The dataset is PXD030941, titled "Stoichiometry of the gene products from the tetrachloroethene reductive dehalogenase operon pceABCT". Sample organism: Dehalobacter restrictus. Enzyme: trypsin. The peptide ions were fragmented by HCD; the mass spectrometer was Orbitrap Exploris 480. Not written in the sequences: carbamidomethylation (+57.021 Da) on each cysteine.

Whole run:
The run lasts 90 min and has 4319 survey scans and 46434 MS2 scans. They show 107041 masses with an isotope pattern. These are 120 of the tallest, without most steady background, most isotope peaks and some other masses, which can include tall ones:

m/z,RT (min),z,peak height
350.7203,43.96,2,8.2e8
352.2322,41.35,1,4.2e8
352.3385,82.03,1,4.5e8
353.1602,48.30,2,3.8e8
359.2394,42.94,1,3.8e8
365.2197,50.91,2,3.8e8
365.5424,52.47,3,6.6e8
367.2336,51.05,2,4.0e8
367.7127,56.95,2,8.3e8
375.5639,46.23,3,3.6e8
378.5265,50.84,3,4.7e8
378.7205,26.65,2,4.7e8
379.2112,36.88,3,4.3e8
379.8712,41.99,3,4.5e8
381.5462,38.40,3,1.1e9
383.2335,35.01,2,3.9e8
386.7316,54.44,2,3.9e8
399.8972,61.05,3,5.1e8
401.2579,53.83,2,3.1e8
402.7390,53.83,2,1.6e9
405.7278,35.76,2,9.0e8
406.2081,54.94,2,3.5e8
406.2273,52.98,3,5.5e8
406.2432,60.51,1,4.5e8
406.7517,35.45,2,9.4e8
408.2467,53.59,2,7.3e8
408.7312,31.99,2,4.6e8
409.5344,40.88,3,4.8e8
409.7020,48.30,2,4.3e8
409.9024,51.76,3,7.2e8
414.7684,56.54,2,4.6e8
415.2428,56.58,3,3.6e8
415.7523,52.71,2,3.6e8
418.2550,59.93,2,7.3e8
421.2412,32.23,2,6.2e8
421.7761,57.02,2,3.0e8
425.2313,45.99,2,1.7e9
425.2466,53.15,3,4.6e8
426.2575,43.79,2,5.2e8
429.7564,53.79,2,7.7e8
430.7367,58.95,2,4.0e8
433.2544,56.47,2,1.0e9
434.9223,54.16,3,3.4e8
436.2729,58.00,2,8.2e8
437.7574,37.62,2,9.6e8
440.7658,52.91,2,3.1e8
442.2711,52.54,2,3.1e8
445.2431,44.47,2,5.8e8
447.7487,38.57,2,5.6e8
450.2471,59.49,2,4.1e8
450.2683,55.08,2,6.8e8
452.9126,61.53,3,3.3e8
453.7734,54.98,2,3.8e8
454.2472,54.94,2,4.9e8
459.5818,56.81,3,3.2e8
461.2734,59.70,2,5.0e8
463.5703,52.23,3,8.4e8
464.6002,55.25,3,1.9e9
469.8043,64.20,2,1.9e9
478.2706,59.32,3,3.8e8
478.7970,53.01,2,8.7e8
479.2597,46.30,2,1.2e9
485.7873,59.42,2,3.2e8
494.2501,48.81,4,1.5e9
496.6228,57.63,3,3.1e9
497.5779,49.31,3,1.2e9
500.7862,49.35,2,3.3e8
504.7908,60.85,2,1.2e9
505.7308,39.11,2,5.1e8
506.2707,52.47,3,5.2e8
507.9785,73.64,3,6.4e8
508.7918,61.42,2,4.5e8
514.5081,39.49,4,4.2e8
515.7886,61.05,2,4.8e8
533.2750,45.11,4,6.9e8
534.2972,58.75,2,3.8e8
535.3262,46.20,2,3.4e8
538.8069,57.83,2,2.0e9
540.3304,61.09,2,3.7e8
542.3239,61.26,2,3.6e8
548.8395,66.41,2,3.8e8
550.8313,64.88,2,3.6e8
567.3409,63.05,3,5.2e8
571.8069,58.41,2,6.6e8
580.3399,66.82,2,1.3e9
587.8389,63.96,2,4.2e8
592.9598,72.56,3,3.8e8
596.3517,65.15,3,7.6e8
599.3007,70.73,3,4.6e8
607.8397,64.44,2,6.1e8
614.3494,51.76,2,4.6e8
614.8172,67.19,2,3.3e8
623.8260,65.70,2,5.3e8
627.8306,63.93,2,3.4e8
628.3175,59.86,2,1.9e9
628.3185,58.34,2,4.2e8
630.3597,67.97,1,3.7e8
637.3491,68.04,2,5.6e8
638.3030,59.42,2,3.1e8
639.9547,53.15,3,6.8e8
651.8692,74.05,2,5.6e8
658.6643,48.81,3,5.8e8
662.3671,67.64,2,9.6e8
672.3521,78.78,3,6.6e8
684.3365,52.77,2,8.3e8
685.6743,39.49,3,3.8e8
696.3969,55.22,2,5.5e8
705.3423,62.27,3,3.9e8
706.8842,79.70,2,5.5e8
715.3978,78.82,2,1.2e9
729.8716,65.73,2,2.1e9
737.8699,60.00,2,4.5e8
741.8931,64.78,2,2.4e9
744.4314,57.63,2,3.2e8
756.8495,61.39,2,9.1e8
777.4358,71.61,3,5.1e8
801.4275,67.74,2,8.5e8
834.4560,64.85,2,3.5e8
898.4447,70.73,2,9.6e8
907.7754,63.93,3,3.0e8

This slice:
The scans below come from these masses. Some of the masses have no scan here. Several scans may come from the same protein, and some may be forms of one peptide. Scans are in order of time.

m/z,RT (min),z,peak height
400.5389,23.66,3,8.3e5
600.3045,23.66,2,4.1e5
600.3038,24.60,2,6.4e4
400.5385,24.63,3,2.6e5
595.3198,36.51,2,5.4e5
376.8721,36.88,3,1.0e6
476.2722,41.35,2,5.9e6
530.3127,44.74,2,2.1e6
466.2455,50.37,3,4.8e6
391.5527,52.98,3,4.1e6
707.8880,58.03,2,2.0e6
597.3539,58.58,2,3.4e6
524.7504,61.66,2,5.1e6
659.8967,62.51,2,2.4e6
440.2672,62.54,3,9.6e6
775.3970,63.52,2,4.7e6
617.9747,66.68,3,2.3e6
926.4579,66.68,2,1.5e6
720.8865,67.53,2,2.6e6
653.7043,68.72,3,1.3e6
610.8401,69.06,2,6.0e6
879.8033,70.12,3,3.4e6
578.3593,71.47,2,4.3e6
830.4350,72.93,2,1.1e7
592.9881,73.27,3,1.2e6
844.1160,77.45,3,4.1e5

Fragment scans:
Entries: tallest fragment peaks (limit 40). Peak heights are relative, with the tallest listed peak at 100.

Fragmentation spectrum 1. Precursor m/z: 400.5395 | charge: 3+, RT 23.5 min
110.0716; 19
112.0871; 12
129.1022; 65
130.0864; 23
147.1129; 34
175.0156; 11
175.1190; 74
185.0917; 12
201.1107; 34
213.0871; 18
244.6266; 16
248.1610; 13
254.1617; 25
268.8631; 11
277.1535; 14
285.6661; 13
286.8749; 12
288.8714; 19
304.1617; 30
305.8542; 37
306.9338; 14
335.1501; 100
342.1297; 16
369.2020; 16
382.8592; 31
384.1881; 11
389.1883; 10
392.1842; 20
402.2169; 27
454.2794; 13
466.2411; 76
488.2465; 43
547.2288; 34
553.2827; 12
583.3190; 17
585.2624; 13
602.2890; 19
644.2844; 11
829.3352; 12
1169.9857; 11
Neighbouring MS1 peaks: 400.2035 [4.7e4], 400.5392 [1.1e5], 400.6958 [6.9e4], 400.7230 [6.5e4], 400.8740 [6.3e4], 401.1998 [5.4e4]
Putative peptide: KKPDENSPER
P(correct): 99%
Protein: M20/M25/M40 family metallo-hydrolase (GQ588_07570, A0A857DJF7)
Fragment matches:
mz,ion
175.12,y1 +R
304.16,y2 +E
201.11,y3²⁺ +P
488.25,y4 +S
244.63,y4²⁺
602.29,y5 +N
129.10,b2²⁺ +KK
384.19,y3-NH3
585.26,y5-NH3
829.34,y7-NH3
342.13,int(PDE)
112.09,Imm-R-NH3

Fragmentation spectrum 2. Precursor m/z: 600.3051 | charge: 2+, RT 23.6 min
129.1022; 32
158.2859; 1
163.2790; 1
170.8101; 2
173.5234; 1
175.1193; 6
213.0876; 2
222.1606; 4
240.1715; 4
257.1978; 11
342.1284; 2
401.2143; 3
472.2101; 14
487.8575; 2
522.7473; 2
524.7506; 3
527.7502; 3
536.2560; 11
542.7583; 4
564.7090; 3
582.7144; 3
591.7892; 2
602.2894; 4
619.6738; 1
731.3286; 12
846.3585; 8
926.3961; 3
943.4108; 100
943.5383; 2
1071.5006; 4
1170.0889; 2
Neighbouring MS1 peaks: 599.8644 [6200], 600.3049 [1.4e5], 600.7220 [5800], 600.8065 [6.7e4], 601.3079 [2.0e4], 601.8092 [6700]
Putative peptide: KKPDENSPER
P(correct): 99%
Protein: M20/M25/M40 family metallo-hydrolase (GQ588_07570, A0A857DJF7)
Fragment matches:
mz,ion
175.12,y1 +R
401.21,y3 +PE
602.29,y5 +NS
731.33,y6 +E
846.36,y7 +D
943.41,y8 +P
472.21,y8²⁺
1071.50,y9 +K
536.26,y9²⁺
257.20,b2 +KK
240.17,b2-NH3
591.79,prec-NH3²⁺
213.09,int(PD)
342.13,int(PDE)

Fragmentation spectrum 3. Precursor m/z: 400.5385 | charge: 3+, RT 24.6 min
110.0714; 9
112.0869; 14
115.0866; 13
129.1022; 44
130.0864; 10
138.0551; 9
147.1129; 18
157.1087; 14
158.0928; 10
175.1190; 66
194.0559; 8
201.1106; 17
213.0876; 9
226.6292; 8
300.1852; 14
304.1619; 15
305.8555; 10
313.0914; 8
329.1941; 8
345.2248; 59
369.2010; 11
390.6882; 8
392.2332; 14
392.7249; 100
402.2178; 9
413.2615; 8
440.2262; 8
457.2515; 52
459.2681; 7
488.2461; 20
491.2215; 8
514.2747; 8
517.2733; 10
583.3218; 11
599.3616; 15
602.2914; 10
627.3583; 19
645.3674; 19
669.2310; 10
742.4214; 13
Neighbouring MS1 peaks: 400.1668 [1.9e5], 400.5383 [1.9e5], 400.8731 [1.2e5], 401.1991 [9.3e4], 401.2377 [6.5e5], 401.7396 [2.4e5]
Same precursor as scan 1. Recurring here: that scan's b2²⁺, y1, y2, y3²⁺, y4 and y5.
Putative peptide: KKPDENSPER
P(correct): 99%
Protein: M20/M25/M40 family metallo-hydrolase (GQ588_07570, A0A857DJF7)
Fragment matches:
mz,ion
175.12,y1 +R
304.16,y2 +E
201.11,y3²⁺ +P
488.25,y4 +S
602.29,y5 +N
129.10,b2²⁺ +KK
157.11,y1-H2O
158.09,y1-NH3
226.63,b4-NH3²⁺
112.09,Imm-R-NH3
Likely interfering peptide: RKGDGLR/2 at m/z 401.24, with y3 345.22, b4 457.25, b5 514.27, y5 517.27, b6 627.36, y6 645.37

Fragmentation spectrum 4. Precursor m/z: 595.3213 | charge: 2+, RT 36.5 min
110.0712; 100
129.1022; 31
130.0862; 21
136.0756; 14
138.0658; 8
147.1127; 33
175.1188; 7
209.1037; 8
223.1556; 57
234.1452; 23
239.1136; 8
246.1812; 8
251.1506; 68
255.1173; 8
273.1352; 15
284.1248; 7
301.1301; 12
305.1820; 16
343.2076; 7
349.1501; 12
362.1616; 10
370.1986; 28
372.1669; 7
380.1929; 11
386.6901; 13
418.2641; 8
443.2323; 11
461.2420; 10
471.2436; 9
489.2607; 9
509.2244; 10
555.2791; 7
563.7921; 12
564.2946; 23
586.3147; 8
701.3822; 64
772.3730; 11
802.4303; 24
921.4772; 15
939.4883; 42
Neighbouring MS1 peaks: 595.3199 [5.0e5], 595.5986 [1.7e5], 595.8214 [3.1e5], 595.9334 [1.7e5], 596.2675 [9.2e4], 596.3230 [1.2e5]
Putative peptide: HLHTPGEIASK
P(correct): 99%
Protein: M20/M25/M40 family metallo-hydrolase (GQ588_07570, A0A857DJF7)
Fragment matches:
mz,ion
147.11,y1 +K
234.15,y2 +S
305.18,y3 +A
418.26,y4 +I
701.38,y7 +PGE
802.43,y8 +T
939.49,y9 +H
251.15,b2 +HL
489.26,b4 +HT
586.31,b5 +P
772.37,b7 +GE
386.69,b7²⁺
443.23,b8²⁺ +I
129.10,y1-H2O
130.09,y1-NH3
921.48,y9-H2O
461.24,y9-H2O²⁺
370.20,b3-H2O
471.24,b4-H2O
223.16,a2
239.11,int(HT)
284.12,int(PGE)
555.28,int(PGEIAS)
110.07,Imm-H

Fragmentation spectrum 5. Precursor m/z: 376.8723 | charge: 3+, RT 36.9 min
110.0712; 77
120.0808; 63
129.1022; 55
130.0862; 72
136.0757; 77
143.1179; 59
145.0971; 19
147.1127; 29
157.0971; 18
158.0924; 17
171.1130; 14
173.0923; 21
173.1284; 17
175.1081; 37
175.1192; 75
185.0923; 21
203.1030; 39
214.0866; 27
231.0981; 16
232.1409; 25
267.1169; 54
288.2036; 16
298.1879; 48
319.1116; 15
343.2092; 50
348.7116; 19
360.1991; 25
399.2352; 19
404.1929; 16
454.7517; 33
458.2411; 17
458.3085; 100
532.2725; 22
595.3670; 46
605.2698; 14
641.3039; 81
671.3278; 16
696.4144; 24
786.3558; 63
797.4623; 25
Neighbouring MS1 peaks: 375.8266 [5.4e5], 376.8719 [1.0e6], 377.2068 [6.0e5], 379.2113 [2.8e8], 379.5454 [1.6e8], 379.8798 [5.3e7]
Putative peptide: TTETTHGIIR
P(correct): 99%
Protein: tRNA uridine 5-carboxymethylaminomethyl modification enzyme MnmG (mnmG, A0A857DPC1)
Fragment matches:
mz,ion
175.12,y1 +R
288.20,y2 +I
458.31,y4 +GI
595.37,y5 +H
298.19,y5²⁺
696.41,y6 +T
348.71,y6²⁺
797.46,y7 +T
399.24,y7²⁺
203.10,b2 +TT
158.09,y1-NH3
454.75,y8-H2O²⁺
185.09,b2-H2O
175.11,a2
143.12,int(GI-CO)
171.11,int(GI)
231.10,int(TE)
110.07,Imm-H

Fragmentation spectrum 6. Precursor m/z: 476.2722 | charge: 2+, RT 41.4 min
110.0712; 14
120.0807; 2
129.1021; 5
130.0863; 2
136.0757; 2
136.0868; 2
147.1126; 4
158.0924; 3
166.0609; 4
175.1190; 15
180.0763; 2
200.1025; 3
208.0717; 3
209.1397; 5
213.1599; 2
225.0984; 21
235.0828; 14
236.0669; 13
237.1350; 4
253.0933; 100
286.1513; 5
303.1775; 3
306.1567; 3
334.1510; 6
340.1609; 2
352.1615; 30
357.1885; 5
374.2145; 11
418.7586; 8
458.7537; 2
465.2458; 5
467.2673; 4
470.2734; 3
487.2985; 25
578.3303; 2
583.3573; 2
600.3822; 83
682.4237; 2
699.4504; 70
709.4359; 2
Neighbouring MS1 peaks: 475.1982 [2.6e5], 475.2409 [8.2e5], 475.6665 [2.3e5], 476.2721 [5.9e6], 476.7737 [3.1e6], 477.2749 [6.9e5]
Putative peptide: DHVLLAQR
P(correct): 99%
Protein: M20/M25/M40 family metallo-hydrolase (GQ588_07570, A0A857DJF7)
Fragment matches:
mz,ion
175.12,y1 +R
303.18,y2 +Q
374.21,y3 +A
487.30,y4 +L
600.38,y5 +L
699.45,y6 +V
418.76,y7²⁺ +H
253.09,b2 +DH
352.16,b3 +V
465.25,b4 +L
578.33,b5 +L
158.09,y1-NH3
286.15,y2-NH3
357.19,y3-NH3
470.27,y4-NH3
583.36,y5-NH3
682.42,y6-NH3
235.08,b2-H2O
334.15,b3-H2O
225.10,a2
467.27,prec-H2O²⁺
200.10,int(AQ)
209.14,int(HV-CO)
213.16,int(VL)
237.14,int(HV)
110.07,Imm-H

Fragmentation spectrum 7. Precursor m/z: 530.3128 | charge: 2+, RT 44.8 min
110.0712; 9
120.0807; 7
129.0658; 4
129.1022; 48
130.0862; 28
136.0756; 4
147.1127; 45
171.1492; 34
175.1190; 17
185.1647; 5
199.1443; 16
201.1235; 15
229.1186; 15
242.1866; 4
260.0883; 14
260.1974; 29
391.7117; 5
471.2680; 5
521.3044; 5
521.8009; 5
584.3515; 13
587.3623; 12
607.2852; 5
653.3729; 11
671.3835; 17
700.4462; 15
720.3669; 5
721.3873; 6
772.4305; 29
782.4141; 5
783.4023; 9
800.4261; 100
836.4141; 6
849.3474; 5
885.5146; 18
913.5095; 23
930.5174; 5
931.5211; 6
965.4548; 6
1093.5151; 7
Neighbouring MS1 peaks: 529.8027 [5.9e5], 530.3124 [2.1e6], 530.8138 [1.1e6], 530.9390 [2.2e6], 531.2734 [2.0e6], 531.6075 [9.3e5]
Putative peptide: RQVSLSELK
P(correct): 99%
Protein: N-(5'-phosphoribosyl)anthranilate isomerase (trpF, A0A857DI30)
Fragment matches:
mz,ion
147.11,y1 +K
260.20,y2 +L
471.27,b4
584.35,b5 +L
671.38,b6 +S
800.43,b7 +E
913.51,b8 +L
129.10,y1-H2O
130.09,y1-NH3
242.19,y2-H2O
653.37,b6-H2O
782.41,b7-H2O
783.40,b7-NH3
391.71,b7-H2O²⁺
772.43,a7
885.51,a8
521.30,prec-H2O²⁺
521.80,prec-NH3²⁺
201.12,int(SL)

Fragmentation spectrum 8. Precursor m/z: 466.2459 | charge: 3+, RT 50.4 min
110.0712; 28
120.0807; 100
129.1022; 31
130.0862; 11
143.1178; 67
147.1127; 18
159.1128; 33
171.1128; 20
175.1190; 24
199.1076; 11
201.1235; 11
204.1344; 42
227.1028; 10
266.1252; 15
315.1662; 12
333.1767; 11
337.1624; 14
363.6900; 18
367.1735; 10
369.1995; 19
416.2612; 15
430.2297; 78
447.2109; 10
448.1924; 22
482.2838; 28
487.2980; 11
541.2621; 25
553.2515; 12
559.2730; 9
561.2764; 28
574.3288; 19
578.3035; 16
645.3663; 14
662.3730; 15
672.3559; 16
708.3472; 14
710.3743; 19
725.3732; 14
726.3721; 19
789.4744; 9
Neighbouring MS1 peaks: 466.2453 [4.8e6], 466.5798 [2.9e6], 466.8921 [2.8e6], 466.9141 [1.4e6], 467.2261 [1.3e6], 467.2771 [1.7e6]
Putative peptide: QAHQLFLEPEGK
P(correct): 99%
Protein: tRNA uridine 5-carboxymethylaminomethyl modification enzyme MnmG (mnmG, A0A857DPC1)
Fragment matches:
mz,ion
147.11,y1 +K
204.13,y2 +G
333.18,y3 +E
430.23,y4 +P
559.27,y5 +E
672.36,y6 +L
337.16,b3 +QAH
578.30,b5 +QL
725.37,b6 +F
129.10,y1-H2O
130.09,y1-NH3
315.17,y3-H2O
541.26,y5-H2O
447.21,b4-H2O
448.19,b4-NH3
561.28,b5-NH3
708.35,b6-NH3
199.11,int(EP-CO)
227.10,int(EP)
266.13,int(HQ)
110.07,Imm-H
120.08,Imm-F

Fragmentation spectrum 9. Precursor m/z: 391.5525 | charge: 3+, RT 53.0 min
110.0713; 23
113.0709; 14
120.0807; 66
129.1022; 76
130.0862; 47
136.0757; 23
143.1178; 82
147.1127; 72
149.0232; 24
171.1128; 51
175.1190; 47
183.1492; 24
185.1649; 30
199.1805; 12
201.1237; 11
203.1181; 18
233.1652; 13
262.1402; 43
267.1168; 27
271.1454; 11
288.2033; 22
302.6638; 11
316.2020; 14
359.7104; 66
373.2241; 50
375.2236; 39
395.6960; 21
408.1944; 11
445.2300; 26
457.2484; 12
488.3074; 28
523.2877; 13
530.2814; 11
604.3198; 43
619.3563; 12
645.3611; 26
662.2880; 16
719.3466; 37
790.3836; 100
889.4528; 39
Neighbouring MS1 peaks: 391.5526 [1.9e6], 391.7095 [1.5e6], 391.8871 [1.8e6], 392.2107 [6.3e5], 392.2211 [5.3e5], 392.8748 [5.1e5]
Putative peptide: LGLVADDRWK
P(correct): 99%
Protein: tRNA uridine 5-carboxymethylaminomethyl modification enzyme MnmG (mnmG, A0A857DPC1)
Fragment matches:
mz,ion
147.11,y1 +K
604.32,y4 +DRW
302.66,y4²⁺
719.35,y5 +D
790.38,y6 +A
395.70,y6²⁺
889.45,y7 +V
445.23,y7²⁺
530.28,y9²⁺ +GL
171.11,b2 +LG
129.10,y1-H2O
130.09,y1-NH3
143.12,a2

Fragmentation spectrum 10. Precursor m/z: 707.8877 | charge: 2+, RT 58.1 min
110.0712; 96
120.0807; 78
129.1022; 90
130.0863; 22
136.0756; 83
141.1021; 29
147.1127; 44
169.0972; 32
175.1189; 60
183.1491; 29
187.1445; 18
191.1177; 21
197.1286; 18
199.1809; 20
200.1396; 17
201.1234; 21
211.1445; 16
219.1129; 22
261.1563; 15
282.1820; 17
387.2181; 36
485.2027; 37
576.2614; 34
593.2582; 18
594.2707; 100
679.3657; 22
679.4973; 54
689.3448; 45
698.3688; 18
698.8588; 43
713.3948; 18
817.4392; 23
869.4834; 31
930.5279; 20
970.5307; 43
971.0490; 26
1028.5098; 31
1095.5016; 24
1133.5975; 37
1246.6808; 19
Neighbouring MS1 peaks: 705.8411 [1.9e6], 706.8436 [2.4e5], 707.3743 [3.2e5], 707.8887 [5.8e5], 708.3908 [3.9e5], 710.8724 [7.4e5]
Putative peptide: APLYTGVVEGVGPR
P(correct): 90%
Protein: tRNA uridine 5-carboxymethylaminomethyl modification enzyme MnmG (mnmG, A0A857DPC1)
Fragment matches:
mz,ion
175.12,y1 +R
713.39,y7
869.48,y9 +GV
970.53,y10 +T
1133.60,y11 +Y
1246.68,y12 +L
169.10,b2 +AP
282.18,b3 +L
141.10,a2
136.08,Imm-Y

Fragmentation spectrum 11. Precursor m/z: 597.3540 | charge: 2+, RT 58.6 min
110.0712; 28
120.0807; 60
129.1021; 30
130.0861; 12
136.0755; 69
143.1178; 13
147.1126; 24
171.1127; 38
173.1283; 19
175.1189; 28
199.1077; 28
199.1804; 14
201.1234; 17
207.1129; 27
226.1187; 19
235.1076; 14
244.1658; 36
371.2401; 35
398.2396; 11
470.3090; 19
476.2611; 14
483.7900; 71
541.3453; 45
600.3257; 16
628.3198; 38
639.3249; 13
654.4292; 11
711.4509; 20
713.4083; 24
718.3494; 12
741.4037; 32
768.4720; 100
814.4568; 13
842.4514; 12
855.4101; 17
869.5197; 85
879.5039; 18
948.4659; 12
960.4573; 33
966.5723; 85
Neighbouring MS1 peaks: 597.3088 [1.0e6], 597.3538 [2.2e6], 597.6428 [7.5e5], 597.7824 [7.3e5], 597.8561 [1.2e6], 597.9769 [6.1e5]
Putative peptide: GGIPTGGLAVPVR
P(correct): 99%
Protein: M20/M25/M40 family metallo-hydrolase (GQ588_07570, A0A857DJF7)
Fragment matches:
mz,ion
175.12,y1 +R
371.24,y3 +PV
470.31,y4 +V
541.35,y5 +A
654.43,y6 +L
711.45,y7 +G
768.47,y8 +G
869.52,y9 +T
966.57,y10 +P
483.79,y10²⁺
143.12,int(GI-CO)
171.11,int(GI)
199.11,int(PT)

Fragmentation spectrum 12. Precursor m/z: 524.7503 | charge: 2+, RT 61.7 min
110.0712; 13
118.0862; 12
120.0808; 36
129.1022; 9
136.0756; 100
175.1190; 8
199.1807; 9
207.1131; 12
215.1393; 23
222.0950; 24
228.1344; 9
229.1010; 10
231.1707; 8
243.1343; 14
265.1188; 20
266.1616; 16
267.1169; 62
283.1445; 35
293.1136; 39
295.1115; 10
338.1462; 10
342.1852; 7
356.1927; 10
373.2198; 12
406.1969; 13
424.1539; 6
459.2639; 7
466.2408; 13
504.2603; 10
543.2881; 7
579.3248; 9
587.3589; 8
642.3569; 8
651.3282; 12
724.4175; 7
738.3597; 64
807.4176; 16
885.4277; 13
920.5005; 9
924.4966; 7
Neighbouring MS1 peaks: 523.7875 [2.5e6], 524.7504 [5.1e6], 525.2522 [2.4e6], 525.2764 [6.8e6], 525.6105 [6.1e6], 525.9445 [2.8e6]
Putative peptide: YFSFMPTR
P(correct): 99%
Protein: tRNA uridine 5-carboxymethylaminomethyl modification enzyme MnmG (mnmG, A0A857DPC1)
Fragment matches:
mz,ion
175.12,y1 +R
373.22,y3 +PT
504.26,y4 +M
651.33,y5 +F
738.36,y6 +S
885.43,y7 +F
356.19,y3-NH3
283.14,a2
229.10,int(MP)
120.08,Imm-F
136.08,Imm-Y

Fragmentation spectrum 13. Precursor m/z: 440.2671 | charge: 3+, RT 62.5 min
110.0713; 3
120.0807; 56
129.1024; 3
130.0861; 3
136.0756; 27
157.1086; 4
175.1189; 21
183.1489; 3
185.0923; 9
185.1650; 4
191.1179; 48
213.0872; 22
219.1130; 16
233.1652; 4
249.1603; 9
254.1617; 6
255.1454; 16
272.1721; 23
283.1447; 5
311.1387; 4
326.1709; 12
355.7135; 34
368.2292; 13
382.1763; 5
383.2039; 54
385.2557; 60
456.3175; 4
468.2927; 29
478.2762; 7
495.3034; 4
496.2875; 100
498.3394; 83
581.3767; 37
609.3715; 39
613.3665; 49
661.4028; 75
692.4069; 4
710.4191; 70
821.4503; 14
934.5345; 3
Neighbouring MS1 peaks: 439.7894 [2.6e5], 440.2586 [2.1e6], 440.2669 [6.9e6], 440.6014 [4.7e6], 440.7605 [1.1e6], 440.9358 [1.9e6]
Putative peptide: RPEIIPDLLPR
P(correct): 99%
Protein: tRNA uridine 5-carboxymethylaminomethyl modification enzyme MnmG (mnmG, A0A857DPC1)
Fragment matches:
mz,ion
175.12,y1 +R
272.17,y2 +P
385.26,y3 +L
498.34,y4 +L
613.37,y5 +D
710.42,y6 +P
355.71,y6²⁺
254.16,b2 +RP
383.20,b3 +E
496.29,b4 +I
609.37,b5 +I
821.45,b7 +PD
934.53,b8 +L
157.11,y1-H2O
255.15,y2-NH3
368.23,y3-NH3
692.41,y6-H2O
478.28,b4-H2O
468.29,a4
581.38,a5
185.09,int(PD-CO)
213.09,int(PD)
326.17,int(IPD)

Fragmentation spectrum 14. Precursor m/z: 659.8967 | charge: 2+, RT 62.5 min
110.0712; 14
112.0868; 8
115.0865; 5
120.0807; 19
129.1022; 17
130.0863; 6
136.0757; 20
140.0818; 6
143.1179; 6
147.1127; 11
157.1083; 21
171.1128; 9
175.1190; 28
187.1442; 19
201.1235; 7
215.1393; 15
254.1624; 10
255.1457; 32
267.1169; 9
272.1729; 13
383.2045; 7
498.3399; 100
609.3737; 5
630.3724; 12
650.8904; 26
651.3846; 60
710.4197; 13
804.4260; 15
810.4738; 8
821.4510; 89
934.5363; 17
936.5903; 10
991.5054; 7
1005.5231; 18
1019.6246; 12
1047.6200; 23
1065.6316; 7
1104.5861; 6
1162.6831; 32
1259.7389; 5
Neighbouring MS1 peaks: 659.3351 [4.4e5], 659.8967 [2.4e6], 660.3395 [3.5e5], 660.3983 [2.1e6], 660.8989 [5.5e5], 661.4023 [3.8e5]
The same neutral mass as scan 13, in a different charge state and at about the same time. Shared peaks include that scan's b3, b5, b7, b8, y1, y2, y4 and y6.
Putative peptide: RPEIIPDLLPR
P(correct): 99%
Protein: tRNA uridine 5-carboxymethylaminomethyl modification enzyme MnmG (mnmG, A0A857DPC1)
Fragment matches:
mz,ion
175.12,y1 +R
272.17,y2 +P
498.34,y4 +LL
710.42,y6 +PD
936.59,y8 +II
1065.63,y9 +E
1162.68,y10 +P
254.16,b2 +RP
383.20,b3 +E
609.37,b5 +II
821.45,b7 +PD
934.54,b8 +L
1047.62,b9 +L
157.11,y1-H2O
255.15,y2-NH3
804.43,b7-NH3
1019.62,a9
650.89,prec-H2O²⁺
651.38,prec-NH3²⁺
112.09,Imm-R-NH3

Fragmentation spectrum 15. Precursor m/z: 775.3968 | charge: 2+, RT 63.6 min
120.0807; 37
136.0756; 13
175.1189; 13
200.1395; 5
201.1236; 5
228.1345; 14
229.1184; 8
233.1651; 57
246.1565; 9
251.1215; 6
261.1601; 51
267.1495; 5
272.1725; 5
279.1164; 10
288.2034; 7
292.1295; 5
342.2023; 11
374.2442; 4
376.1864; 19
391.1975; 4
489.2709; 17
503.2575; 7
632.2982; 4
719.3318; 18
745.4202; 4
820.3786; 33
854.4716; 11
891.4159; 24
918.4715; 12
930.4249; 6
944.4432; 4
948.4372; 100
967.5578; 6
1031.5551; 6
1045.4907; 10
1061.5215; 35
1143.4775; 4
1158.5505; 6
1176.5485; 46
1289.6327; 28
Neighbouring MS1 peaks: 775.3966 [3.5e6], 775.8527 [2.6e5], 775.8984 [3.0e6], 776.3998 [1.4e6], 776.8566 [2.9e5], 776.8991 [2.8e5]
Putative peptide: LFLDLGATSEQEAR
P(correct): 99%
Protein: M20/M25/M40 family metallo-hydrolase (GQ588_07570, A0A857DJF7)
Fragment matches:
mz,ion
175.12,y1 +R
246.16,y2 +A
503.26,y4 +QE
632.30,y5 +E
719.33,y6 +S
820.38,y7 +T
891.42,y8 +A
948.44,y9 +G
1061.52,y10 +L
1176.55,y11 +D
1289.63,y12 +L
261.16,b2 +LF
374.24,b3 +L
489.27,b4 +D
930.42,y9-H2O
233.17,a2
201.12,int(LD-CO)
229.12,int(LD)
342.20,int(LDL)
376.19,int(FLD)
120.08,Imm-F

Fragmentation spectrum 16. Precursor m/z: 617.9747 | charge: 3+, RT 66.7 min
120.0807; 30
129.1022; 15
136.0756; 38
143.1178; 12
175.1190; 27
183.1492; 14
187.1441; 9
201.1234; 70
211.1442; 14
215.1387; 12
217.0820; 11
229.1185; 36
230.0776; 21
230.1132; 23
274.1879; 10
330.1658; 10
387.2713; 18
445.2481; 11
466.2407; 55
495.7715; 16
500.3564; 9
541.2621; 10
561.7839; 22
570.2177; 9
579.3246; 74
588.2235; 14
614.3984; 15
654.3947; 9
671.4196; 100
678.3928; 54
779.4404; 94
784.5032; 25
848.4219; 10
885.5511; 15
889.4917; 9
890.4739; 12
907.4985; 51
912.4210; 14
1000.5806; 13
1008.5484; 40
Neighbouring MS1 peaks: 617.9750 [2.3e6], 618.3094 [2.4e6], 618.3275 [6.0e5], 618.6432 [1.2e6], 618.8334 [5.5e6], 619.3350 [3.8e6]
Putative peptide: NDADTAYTDTLGNLIVR
P(correct): 99%
Protein: M20/M25/M40 family metallo-hydrolase (GQ588_07570, A0A857DJF7)
Fragment matches:
mz,ion
175.12,y1 +R
274.19,y2 +V
387.27,y3 +I
500.36,y4 +L
614.40,y5 +N
671.42,y6 +G
784.50,y7 +L
885.55,y8 +T
1000.58,y9 +D
230.08,b2 +ND
588.22,b6
654.39,y6-NH3
570.22,b6-H2O
330.17,int(DTL)
136.08,Imm-Y

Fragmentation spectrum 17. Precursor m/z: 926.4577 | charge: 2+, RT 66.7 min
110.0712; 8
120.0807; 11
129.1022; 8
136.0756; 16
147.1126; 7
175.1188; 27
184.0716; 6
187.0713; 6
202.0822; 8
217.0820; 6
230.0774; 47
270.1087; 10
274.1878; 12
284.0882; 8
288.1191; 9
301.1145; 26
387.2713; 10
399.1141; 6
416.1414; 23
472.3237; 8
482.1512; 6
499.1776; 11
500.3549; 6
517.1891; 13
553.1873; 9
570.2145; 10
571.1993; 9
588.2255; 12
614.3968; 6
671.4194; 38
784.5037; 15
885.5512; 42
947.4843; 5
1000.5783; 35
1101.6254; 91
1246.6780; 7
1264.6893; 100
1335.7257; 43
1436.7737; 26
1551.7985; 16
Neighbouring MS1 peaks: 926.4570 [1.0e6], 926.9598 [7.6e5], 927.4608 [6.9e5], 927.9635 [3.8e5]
The same neutral mass as scan 16, at another charge and at about the same time. The peaks in common include scan 16's y2, y3, y4, y5, y6, y7, y8 and y9.
Putative peptide: NDADTAYTDTLGNLIVR
P(correct): 99%
Protein: M20/M25/M40 family metallo-hydrolase (GQ588_07570, A0A857DJF7)
Fragment matches:
mz,ion
175.12,y1 +R
274.19,y2 +V
387.27,y3 +I
500.35,y4 +L
614.40,y5 +N
671.42,y6 +G
784.50,y7 +L
885.55,y8 +T
1000.58,y9 +D
1101.63,y10 +T
1264.69,y11 +Y
1335.73,y12 +A
1436.77,y13 +T
1551.80,y14 +D
230.08,b2 +ND
301.11,b3 +A
416.14,b4 +D
517.19,b5 +T
588.23,b6 +A
1246.68,y11-H2O
284.09,b3-NH3
399.11,b4-NH3
499.18,b5-H2O
570.21,b6-H2O
571.20,b6-NH3
202.08,a2
187.07,int(DA)
217.08,int(DT)
270.11,int(ADT-H2O)
288.12,int(ADT)
136.08,Imm-Y

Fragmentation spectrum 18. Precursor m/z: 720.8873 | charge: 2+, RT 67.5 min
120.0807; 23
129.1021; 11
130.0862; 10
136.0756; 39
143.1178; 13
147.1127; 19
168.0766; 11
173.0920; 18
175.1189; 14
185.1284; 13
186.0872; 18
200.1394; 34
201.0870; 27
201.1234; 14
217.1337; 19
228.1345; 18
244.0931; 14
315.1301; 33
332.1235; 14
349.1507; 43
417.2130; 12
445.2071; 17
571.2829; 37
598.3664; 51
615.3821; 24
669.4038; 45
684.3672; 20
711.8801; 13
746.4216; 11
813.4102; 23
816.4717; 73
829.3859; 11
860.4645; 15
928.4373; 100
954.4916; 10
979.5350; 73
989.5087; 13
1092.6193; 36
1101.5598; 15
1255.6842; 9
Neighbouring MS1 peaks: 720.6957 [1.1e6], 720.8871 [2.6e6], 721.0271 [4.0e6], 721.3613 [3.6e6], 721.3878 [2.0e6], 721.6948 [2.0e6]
Putative peptide: QGYLYFAPVGGLR
P(correct): 99%
Protein: M20/M25/M40 family metallo-hydrolase (GQ588_07570, A0A857DJF7)
Fragment matches:
mz,ion
175.12,y1 +R
598.37,y6
669.40,y7 +A
816.47,y8 +F
979.54,y9 +Y
1092.62,y10 +L
1255.68,y11 +Y
186.09,b2 +QG
349.15,b3 +Y
168.08,b2-H2O
332.12,b3-NH3
445.21,b4-NH3
711.88,prec-H2O²⁺
228.13,int(GGL)
120.08,Imm-F
136.08,Imm-Y

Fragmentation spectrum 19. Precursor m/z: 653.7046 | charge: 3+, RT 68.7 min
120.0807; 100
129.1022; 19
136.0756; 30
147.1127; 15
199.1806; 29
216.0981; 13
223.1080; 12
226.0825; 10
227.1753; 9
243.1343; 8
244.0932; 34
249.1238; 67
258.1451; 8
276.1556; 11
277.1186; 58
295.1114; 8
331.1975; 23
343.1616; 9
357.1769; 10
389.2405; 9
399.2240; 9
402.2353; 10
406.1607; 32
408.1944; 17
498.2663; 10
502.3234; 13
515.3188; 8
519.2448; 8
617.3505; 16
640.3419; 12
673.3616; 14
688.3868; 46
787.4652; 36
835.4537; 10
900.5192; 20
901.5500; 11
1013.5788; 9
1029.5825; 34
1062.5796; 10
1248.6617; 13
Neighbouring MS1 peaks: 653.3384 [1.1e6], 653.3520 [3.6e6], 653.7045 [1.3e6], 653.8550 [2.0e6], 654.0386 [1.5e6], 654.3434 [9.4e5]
Putative peptide: IINELKPDFAGFVLAPSK
P(correct): 90%
Protein: N-(5'-phosphoribosyl)anthranilate isomerase (trpF, A0A857DI30)
Fragment matches:
mz,ion
147.11,y1 +K
331.20,y3 +PS
402.24,y4 +A
515.32,y5 +L
1248.66,y12
227.18,b2 +II
673.36,b12²⁺
129.10,y1-H2O
199.18,a2
357.18,int(INE)
120.08,Imm-F
Likely interfering peptide: FEELVADLIEK/2 at m/z 653.35, with y2 276.16, b2 277.12, y3 389.24, b3 406.16, y4 502.32, b4 519.24, y5 617.35, y6 688.39, y9 1029.58

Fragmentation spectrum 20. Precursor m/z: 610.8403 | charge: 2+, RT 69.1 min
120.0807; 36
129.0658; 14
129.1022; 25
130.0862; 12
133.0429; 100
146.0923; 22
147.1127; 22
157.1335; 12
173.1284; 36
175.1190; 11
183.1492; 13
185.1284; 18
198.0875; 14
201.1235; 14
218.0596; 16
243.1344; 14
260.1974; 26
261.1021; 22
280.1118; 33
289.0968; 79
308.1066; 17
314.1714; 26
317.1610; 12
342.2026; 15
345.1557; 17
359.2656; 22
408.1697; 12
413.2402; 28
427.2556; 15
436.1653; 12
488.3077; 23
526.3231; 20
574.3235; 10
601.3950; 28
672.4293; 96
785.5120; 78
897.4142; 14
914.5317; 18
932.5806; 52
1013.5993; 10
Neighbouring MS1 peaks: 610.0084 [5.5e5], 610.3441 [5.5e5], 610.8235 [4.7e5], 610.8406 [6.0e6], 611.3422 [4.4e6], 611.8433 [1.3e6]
Putative peptide: AGCFIALEVLK
P(correct): 99%
Protein: M20/M25/M40 family metallo-hydrolase (GQ588_07570, A0A857DJF7)
Fragment matches:
mz,ion
147.11,y1 +K
260.20,y2 +L
359.27,y3 +V
488.31,y4 +E
601.40,y5 +L
672.43,y6 +A
785.51,y7 +I
932.58,y8 +F
129.07,b2 +AG
289.10,b3 +C
436.17,b4 +F
129.10,y1-H2O
130.09,y1-NH3
261.10,a3
408.17,a4
157.13,int(IA-CO)
185.13,int(IA)
218.06,int(GC)
243.13,int(LE)
280.11,int(CF-CO)
308.11,int(CF)
314.17,int(ALE)
342.20,int(LEV)
413.24,int(ALEV)
427.26,int(IALE)
120.08,Imm-F
133.04,Imm-C(cam)

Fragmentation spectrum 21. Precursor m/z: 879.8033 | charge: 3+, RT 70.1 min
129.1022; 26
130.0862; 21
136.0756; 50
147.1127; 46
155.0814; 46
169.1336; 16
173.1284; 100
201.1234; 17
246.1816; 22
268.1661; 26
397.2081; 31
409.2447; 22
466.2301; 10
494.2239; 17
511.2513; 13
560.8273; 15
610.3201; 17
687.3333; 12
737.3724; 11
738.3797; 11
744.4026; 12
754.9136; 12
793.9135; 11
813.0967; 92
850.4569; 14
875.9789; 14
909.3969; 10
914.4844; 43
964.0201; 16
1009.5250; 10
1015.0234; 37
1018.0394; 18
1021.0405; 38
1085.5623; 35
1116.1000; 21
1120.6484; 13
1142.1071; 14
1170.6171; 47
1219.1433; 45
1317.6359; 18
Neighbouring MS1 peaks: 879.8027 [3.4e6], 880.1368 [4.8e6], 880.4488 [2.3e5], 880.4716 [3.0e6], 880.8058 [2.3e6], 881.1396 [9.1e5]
Putative peptide: SIPGLENVQILRPGYAIEYDYVK
P(correct): 99%
Protein: tRNA uridine 5-carboxymethylaminomethyl modification enzyme MnmG (mnmG, A0A857DPC1)
Fragment matches:
mz,ion
147.11,y1 +K
246.18,y2 +V
409.24,y3 +Y
687.33,y5 +YD
1317.64,y11
737.37,y12²⁺ +R
793.91,y13²⁺ +L
850.46,y14²⁺ +I
914.48,y15²⁺ +Q
964.02,y16²⁺ +V
1021.04,y17²⁺ +N
1085.56,y18²⁺ +E
1142.11,y19²⁺ +L
1170.62,y20²⁺ +G
1219.14,y21²⁺ +P
813.10,y21³⁺
201.12,b2 +SI
129.10,y1-H2O
130.09,y1-NH3
173.13,a2
155.08,int(PG)
268.17,int(IPG)
397.21,int(PGLE)
511.25,int(PGLEN)
610.32,int(PGLENV)
136.08,Imm-Y

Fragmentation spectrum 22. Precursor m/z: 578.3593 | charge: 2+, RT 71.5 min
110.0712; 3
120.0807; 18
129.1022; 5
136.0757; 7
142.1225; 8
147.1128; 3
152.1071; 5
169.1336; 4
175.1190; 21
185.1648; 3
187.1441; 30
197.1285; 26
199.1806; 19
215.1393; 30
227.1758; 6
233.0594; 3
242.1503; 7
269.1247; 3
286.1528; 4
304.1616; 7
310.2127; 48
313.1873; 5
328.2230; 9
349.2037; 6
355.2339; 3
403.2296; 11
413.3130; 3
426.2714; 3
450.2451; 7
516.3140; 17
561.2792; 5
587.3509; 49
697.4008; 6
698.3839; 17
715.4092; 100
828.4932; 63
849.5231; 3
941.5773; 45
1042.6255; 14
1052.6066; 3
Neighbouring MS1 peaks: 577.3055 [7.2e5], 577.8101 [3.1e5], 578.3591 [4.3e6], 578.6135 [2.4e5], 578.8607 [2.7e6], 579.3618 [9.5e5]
Putative peptide: LTLIQALVER
P(correct): 99%
Protein: tRNA uridine 5-carboxymethylaminomethyl modification enzyme MnmG (mnmG, A0A857DPC1)
Fragment matches:
mz,ion
175.12,y1 +R
304.16,y2 +E
403.23,y3 +V
516.31,y4 +L
587.35,y5 +A
715.41,y6 +Q
828.49,y7 +I
941.58,y8 +L
1042.63,y9 +T
215.14,b2 +LT
328.22,b3 +L
286.15,y2-H2O
697.40,y6-H2O
698.38,y6-NH3
349.20,y6-H2O²⁺
197.13,b2-H2O
310.21,b3-H2O
187.14,a2
199.18,int(LI-CO)
227.18,int(LI)
242.15,int(IQ)
313.19,int(IQA)
355.23,int(LIQ)
426.27,int(LIQA)

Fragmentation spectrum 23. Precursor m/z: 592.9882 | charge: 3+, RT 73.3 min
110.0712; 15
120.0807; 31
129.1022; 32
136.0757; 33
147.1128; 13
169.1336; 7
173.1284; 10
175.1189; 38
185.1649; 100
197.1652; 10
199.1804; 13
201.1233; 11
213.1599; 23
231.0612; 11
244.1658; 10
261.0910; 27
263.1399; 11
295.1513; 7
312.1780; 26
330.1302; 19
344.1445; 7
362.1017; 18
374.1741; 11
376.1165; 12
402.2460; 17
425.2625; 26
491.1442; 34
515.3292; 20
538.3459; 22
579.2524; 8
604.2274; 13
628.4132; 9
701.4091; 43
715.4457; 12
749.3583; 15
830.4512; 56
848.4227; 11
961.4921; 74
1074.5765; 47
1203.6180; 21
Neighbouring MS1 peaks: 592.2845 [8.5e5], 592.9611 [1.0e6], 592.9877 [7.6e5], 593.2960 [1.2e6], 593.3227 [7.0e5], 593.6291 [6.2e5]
Putative peptide: RSDGYLGVLIDDLVNK
P(correct): 90%
Protein: tRNA uridine 5-carboxymethylaminomethyl modification enzyme MnmG (mnmG, A0A857DPC1)
Fragment matches:
mz,ion
147.11,y1 +K
579.25,b5
749.36,b7 +LG
848.42,b8 +V
961.49,b9 +L
1074.58,b10 +I
129.10,y1-H2O
344.14,int(IDD)
136.08,Imm-Y
Likely interfering peptide: IVDDMELMEYLIHR/3 at m/z 592.96, with y1 175.12, b2 213.16, y2 312.18, y3 425.26, y4 538.35, y5 701.41, y6 830.45, y9 1203.62

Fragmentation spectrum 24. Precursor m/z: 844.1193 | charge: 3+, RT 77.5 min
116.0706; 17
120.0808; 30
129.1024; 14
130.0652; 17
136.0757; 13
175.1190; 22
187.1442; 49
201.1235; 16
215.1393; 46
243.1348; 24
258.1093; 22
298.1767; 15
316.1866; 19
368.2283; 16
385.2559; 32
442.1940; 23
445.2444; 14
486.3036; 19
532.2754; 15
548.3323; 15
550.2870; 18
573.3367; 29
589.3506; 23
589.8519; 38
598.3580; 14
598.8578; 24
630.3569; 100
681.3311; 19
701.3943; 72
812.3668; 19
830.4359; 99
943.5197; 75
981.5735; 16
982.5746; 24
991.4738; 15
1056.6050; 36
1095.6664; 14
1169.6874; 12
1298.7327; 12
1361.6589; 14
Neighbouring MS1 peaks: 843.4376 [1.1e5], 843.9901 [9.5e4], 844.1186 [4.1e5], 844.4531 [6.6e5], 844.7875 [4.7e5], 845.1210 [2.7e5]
Putative peptide: TITFSPASADIQELLIEAGSTPLR
P(correct): 99%
Protein: tRNA uridine 5-carboxymethylaminomethyl modification enzyme MnmG (mnmG, A0A857DPC1)
Fragment matches:
mz,ion
175.12,y1 +R
385.26,y3 +PL
486.30,y4 +T
573.34,y5 +S
630.36,y6 +G
701.39,y7 +A
830.44,y8 +E
943.52,y9 +I
1056.61,y10 +L
1169.69,y11 +L
1298.73,y12 +E
215.14,b2 +TI
316.19,b3 +T
550.29,b5 +FS
991.47,b10
1361.66,b13 +IQE
368.23,y3-NH3
298.18,b3-H2O
445.24,b4-H2O
532.28,b5-H2O
187.14,a2
243.13,int(EL)
258.11,int(QE)
442.19,int(PASAD)
120.08,Imm-F

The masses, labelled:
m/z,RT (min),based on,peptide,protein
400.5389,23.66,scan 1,KKPDENSPER,M20/M25/M40 family metallo-hydrolase (A0A857DJF7)
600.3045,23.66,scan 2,KKPDENSPER,M20/M25/M40 family metallo-hydrolase (A0A857DJF7)
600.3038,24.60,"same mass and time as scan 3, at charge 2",KKPDENSPER,M20/M25/M40 family metallo-hydrolase (A0A857DJF7)
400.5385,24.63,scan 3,KKPDENSPER,M20/M25/M40 family metallo-hydrolase (A0A857DJF7)
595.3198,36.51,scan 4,HLHTPGEIASK,M20/M25/M40 family metallo-hydrolase (A0A857DJF7)
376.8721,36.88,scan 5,TTETTHGIIR,mnmG
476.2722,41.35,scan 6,DHVLLAQR,M20/M25/M40 family metallo-hydrolase (A0A857DJF7)
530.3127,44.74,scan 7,RQVSLSELK,trpF
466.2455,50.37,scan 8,QAHQLFLEPEGK,mnmG
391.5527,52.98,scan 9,LGLVADDRWK,mnmG
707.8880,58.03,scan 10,APLYTGVVEGVGPR,mnmG
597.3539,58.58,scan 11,GGIPTGGLAVPVR,M20/M25/M40 family metallo-hydrolase (A0A857DJF7)
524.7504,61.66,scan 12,YFSFMPTR,mnmG
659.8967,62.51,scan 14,RPEIIPDLLPR,mnmG
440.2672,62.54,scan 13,RPEIIPDLLPR,mnmG
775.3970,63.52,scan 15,LFLDLGATSEQEAR,M20/M25/M40 family metallo-hydrolase (A0A857DJF7)
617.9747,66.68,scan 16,NDADTAYTDTLGNLIVR,M20/M25/M40 family metallo-hydrolase (A0A857DJF7)
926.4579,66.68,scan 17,NDADTAYTDTLGNLIVR,M20/M25/M40 family metallo-hydrolase (A0A857DJF7)
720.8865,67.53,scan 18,QGYLYFAPVGGLR,M20/M25/M40 family metallo-hydrolase (A0A857DJF7)
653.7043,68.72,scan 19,IINELKPDFAGFVLAPSK,trpF
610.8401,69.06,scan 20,AGCFIALEVLK,M20/M25/M40 family metallo-hydrolase (A0A857DJF7)
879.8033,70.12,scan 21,SIPGLENVQILRPGYAIEYDYVK,mnmG
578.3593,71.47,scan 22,LTLIQALVER,mnmG
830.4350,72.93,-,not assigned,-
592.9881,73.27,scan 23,RSDGYLGVLIDDLVNK,mnmG
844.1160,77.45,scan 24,TITFSPASADIQELLIEAGSTPLR,mnmG

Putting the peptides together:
- Scans 1, 2, 3, 4, 6, 11, 15, 16, 17, 18 and 20: 8 peptides of M20/M25/M40 family metallo-hydrolase (GQ588_07570, A0A857DJF7). These scans cover residues 41-57, 84-104, 121-144, 175-185 and 296-319 of its 334 residues.
- Scans 5, 8, 9, 10, 12, 13, 14, 21, 22, 23 and 24: 10 peptides of tRNA uridine 5-carboxymethylaminomethyl modification enzyme MnmG (mnmG, A0A857DPC1). These scans cover residues 119-128, 227-234, 253-262, 268-281, 297-308, 333-355, 411-426, 461-470, 488-511 and 522-532 of its 635 residues.
- Scans 7 and 19: 2 peptides of N-(5'-phosphoribosyl)anthranilate isomerase (trpF, A0A857DI30). These scans cover residues 32-58 of its 238 residues.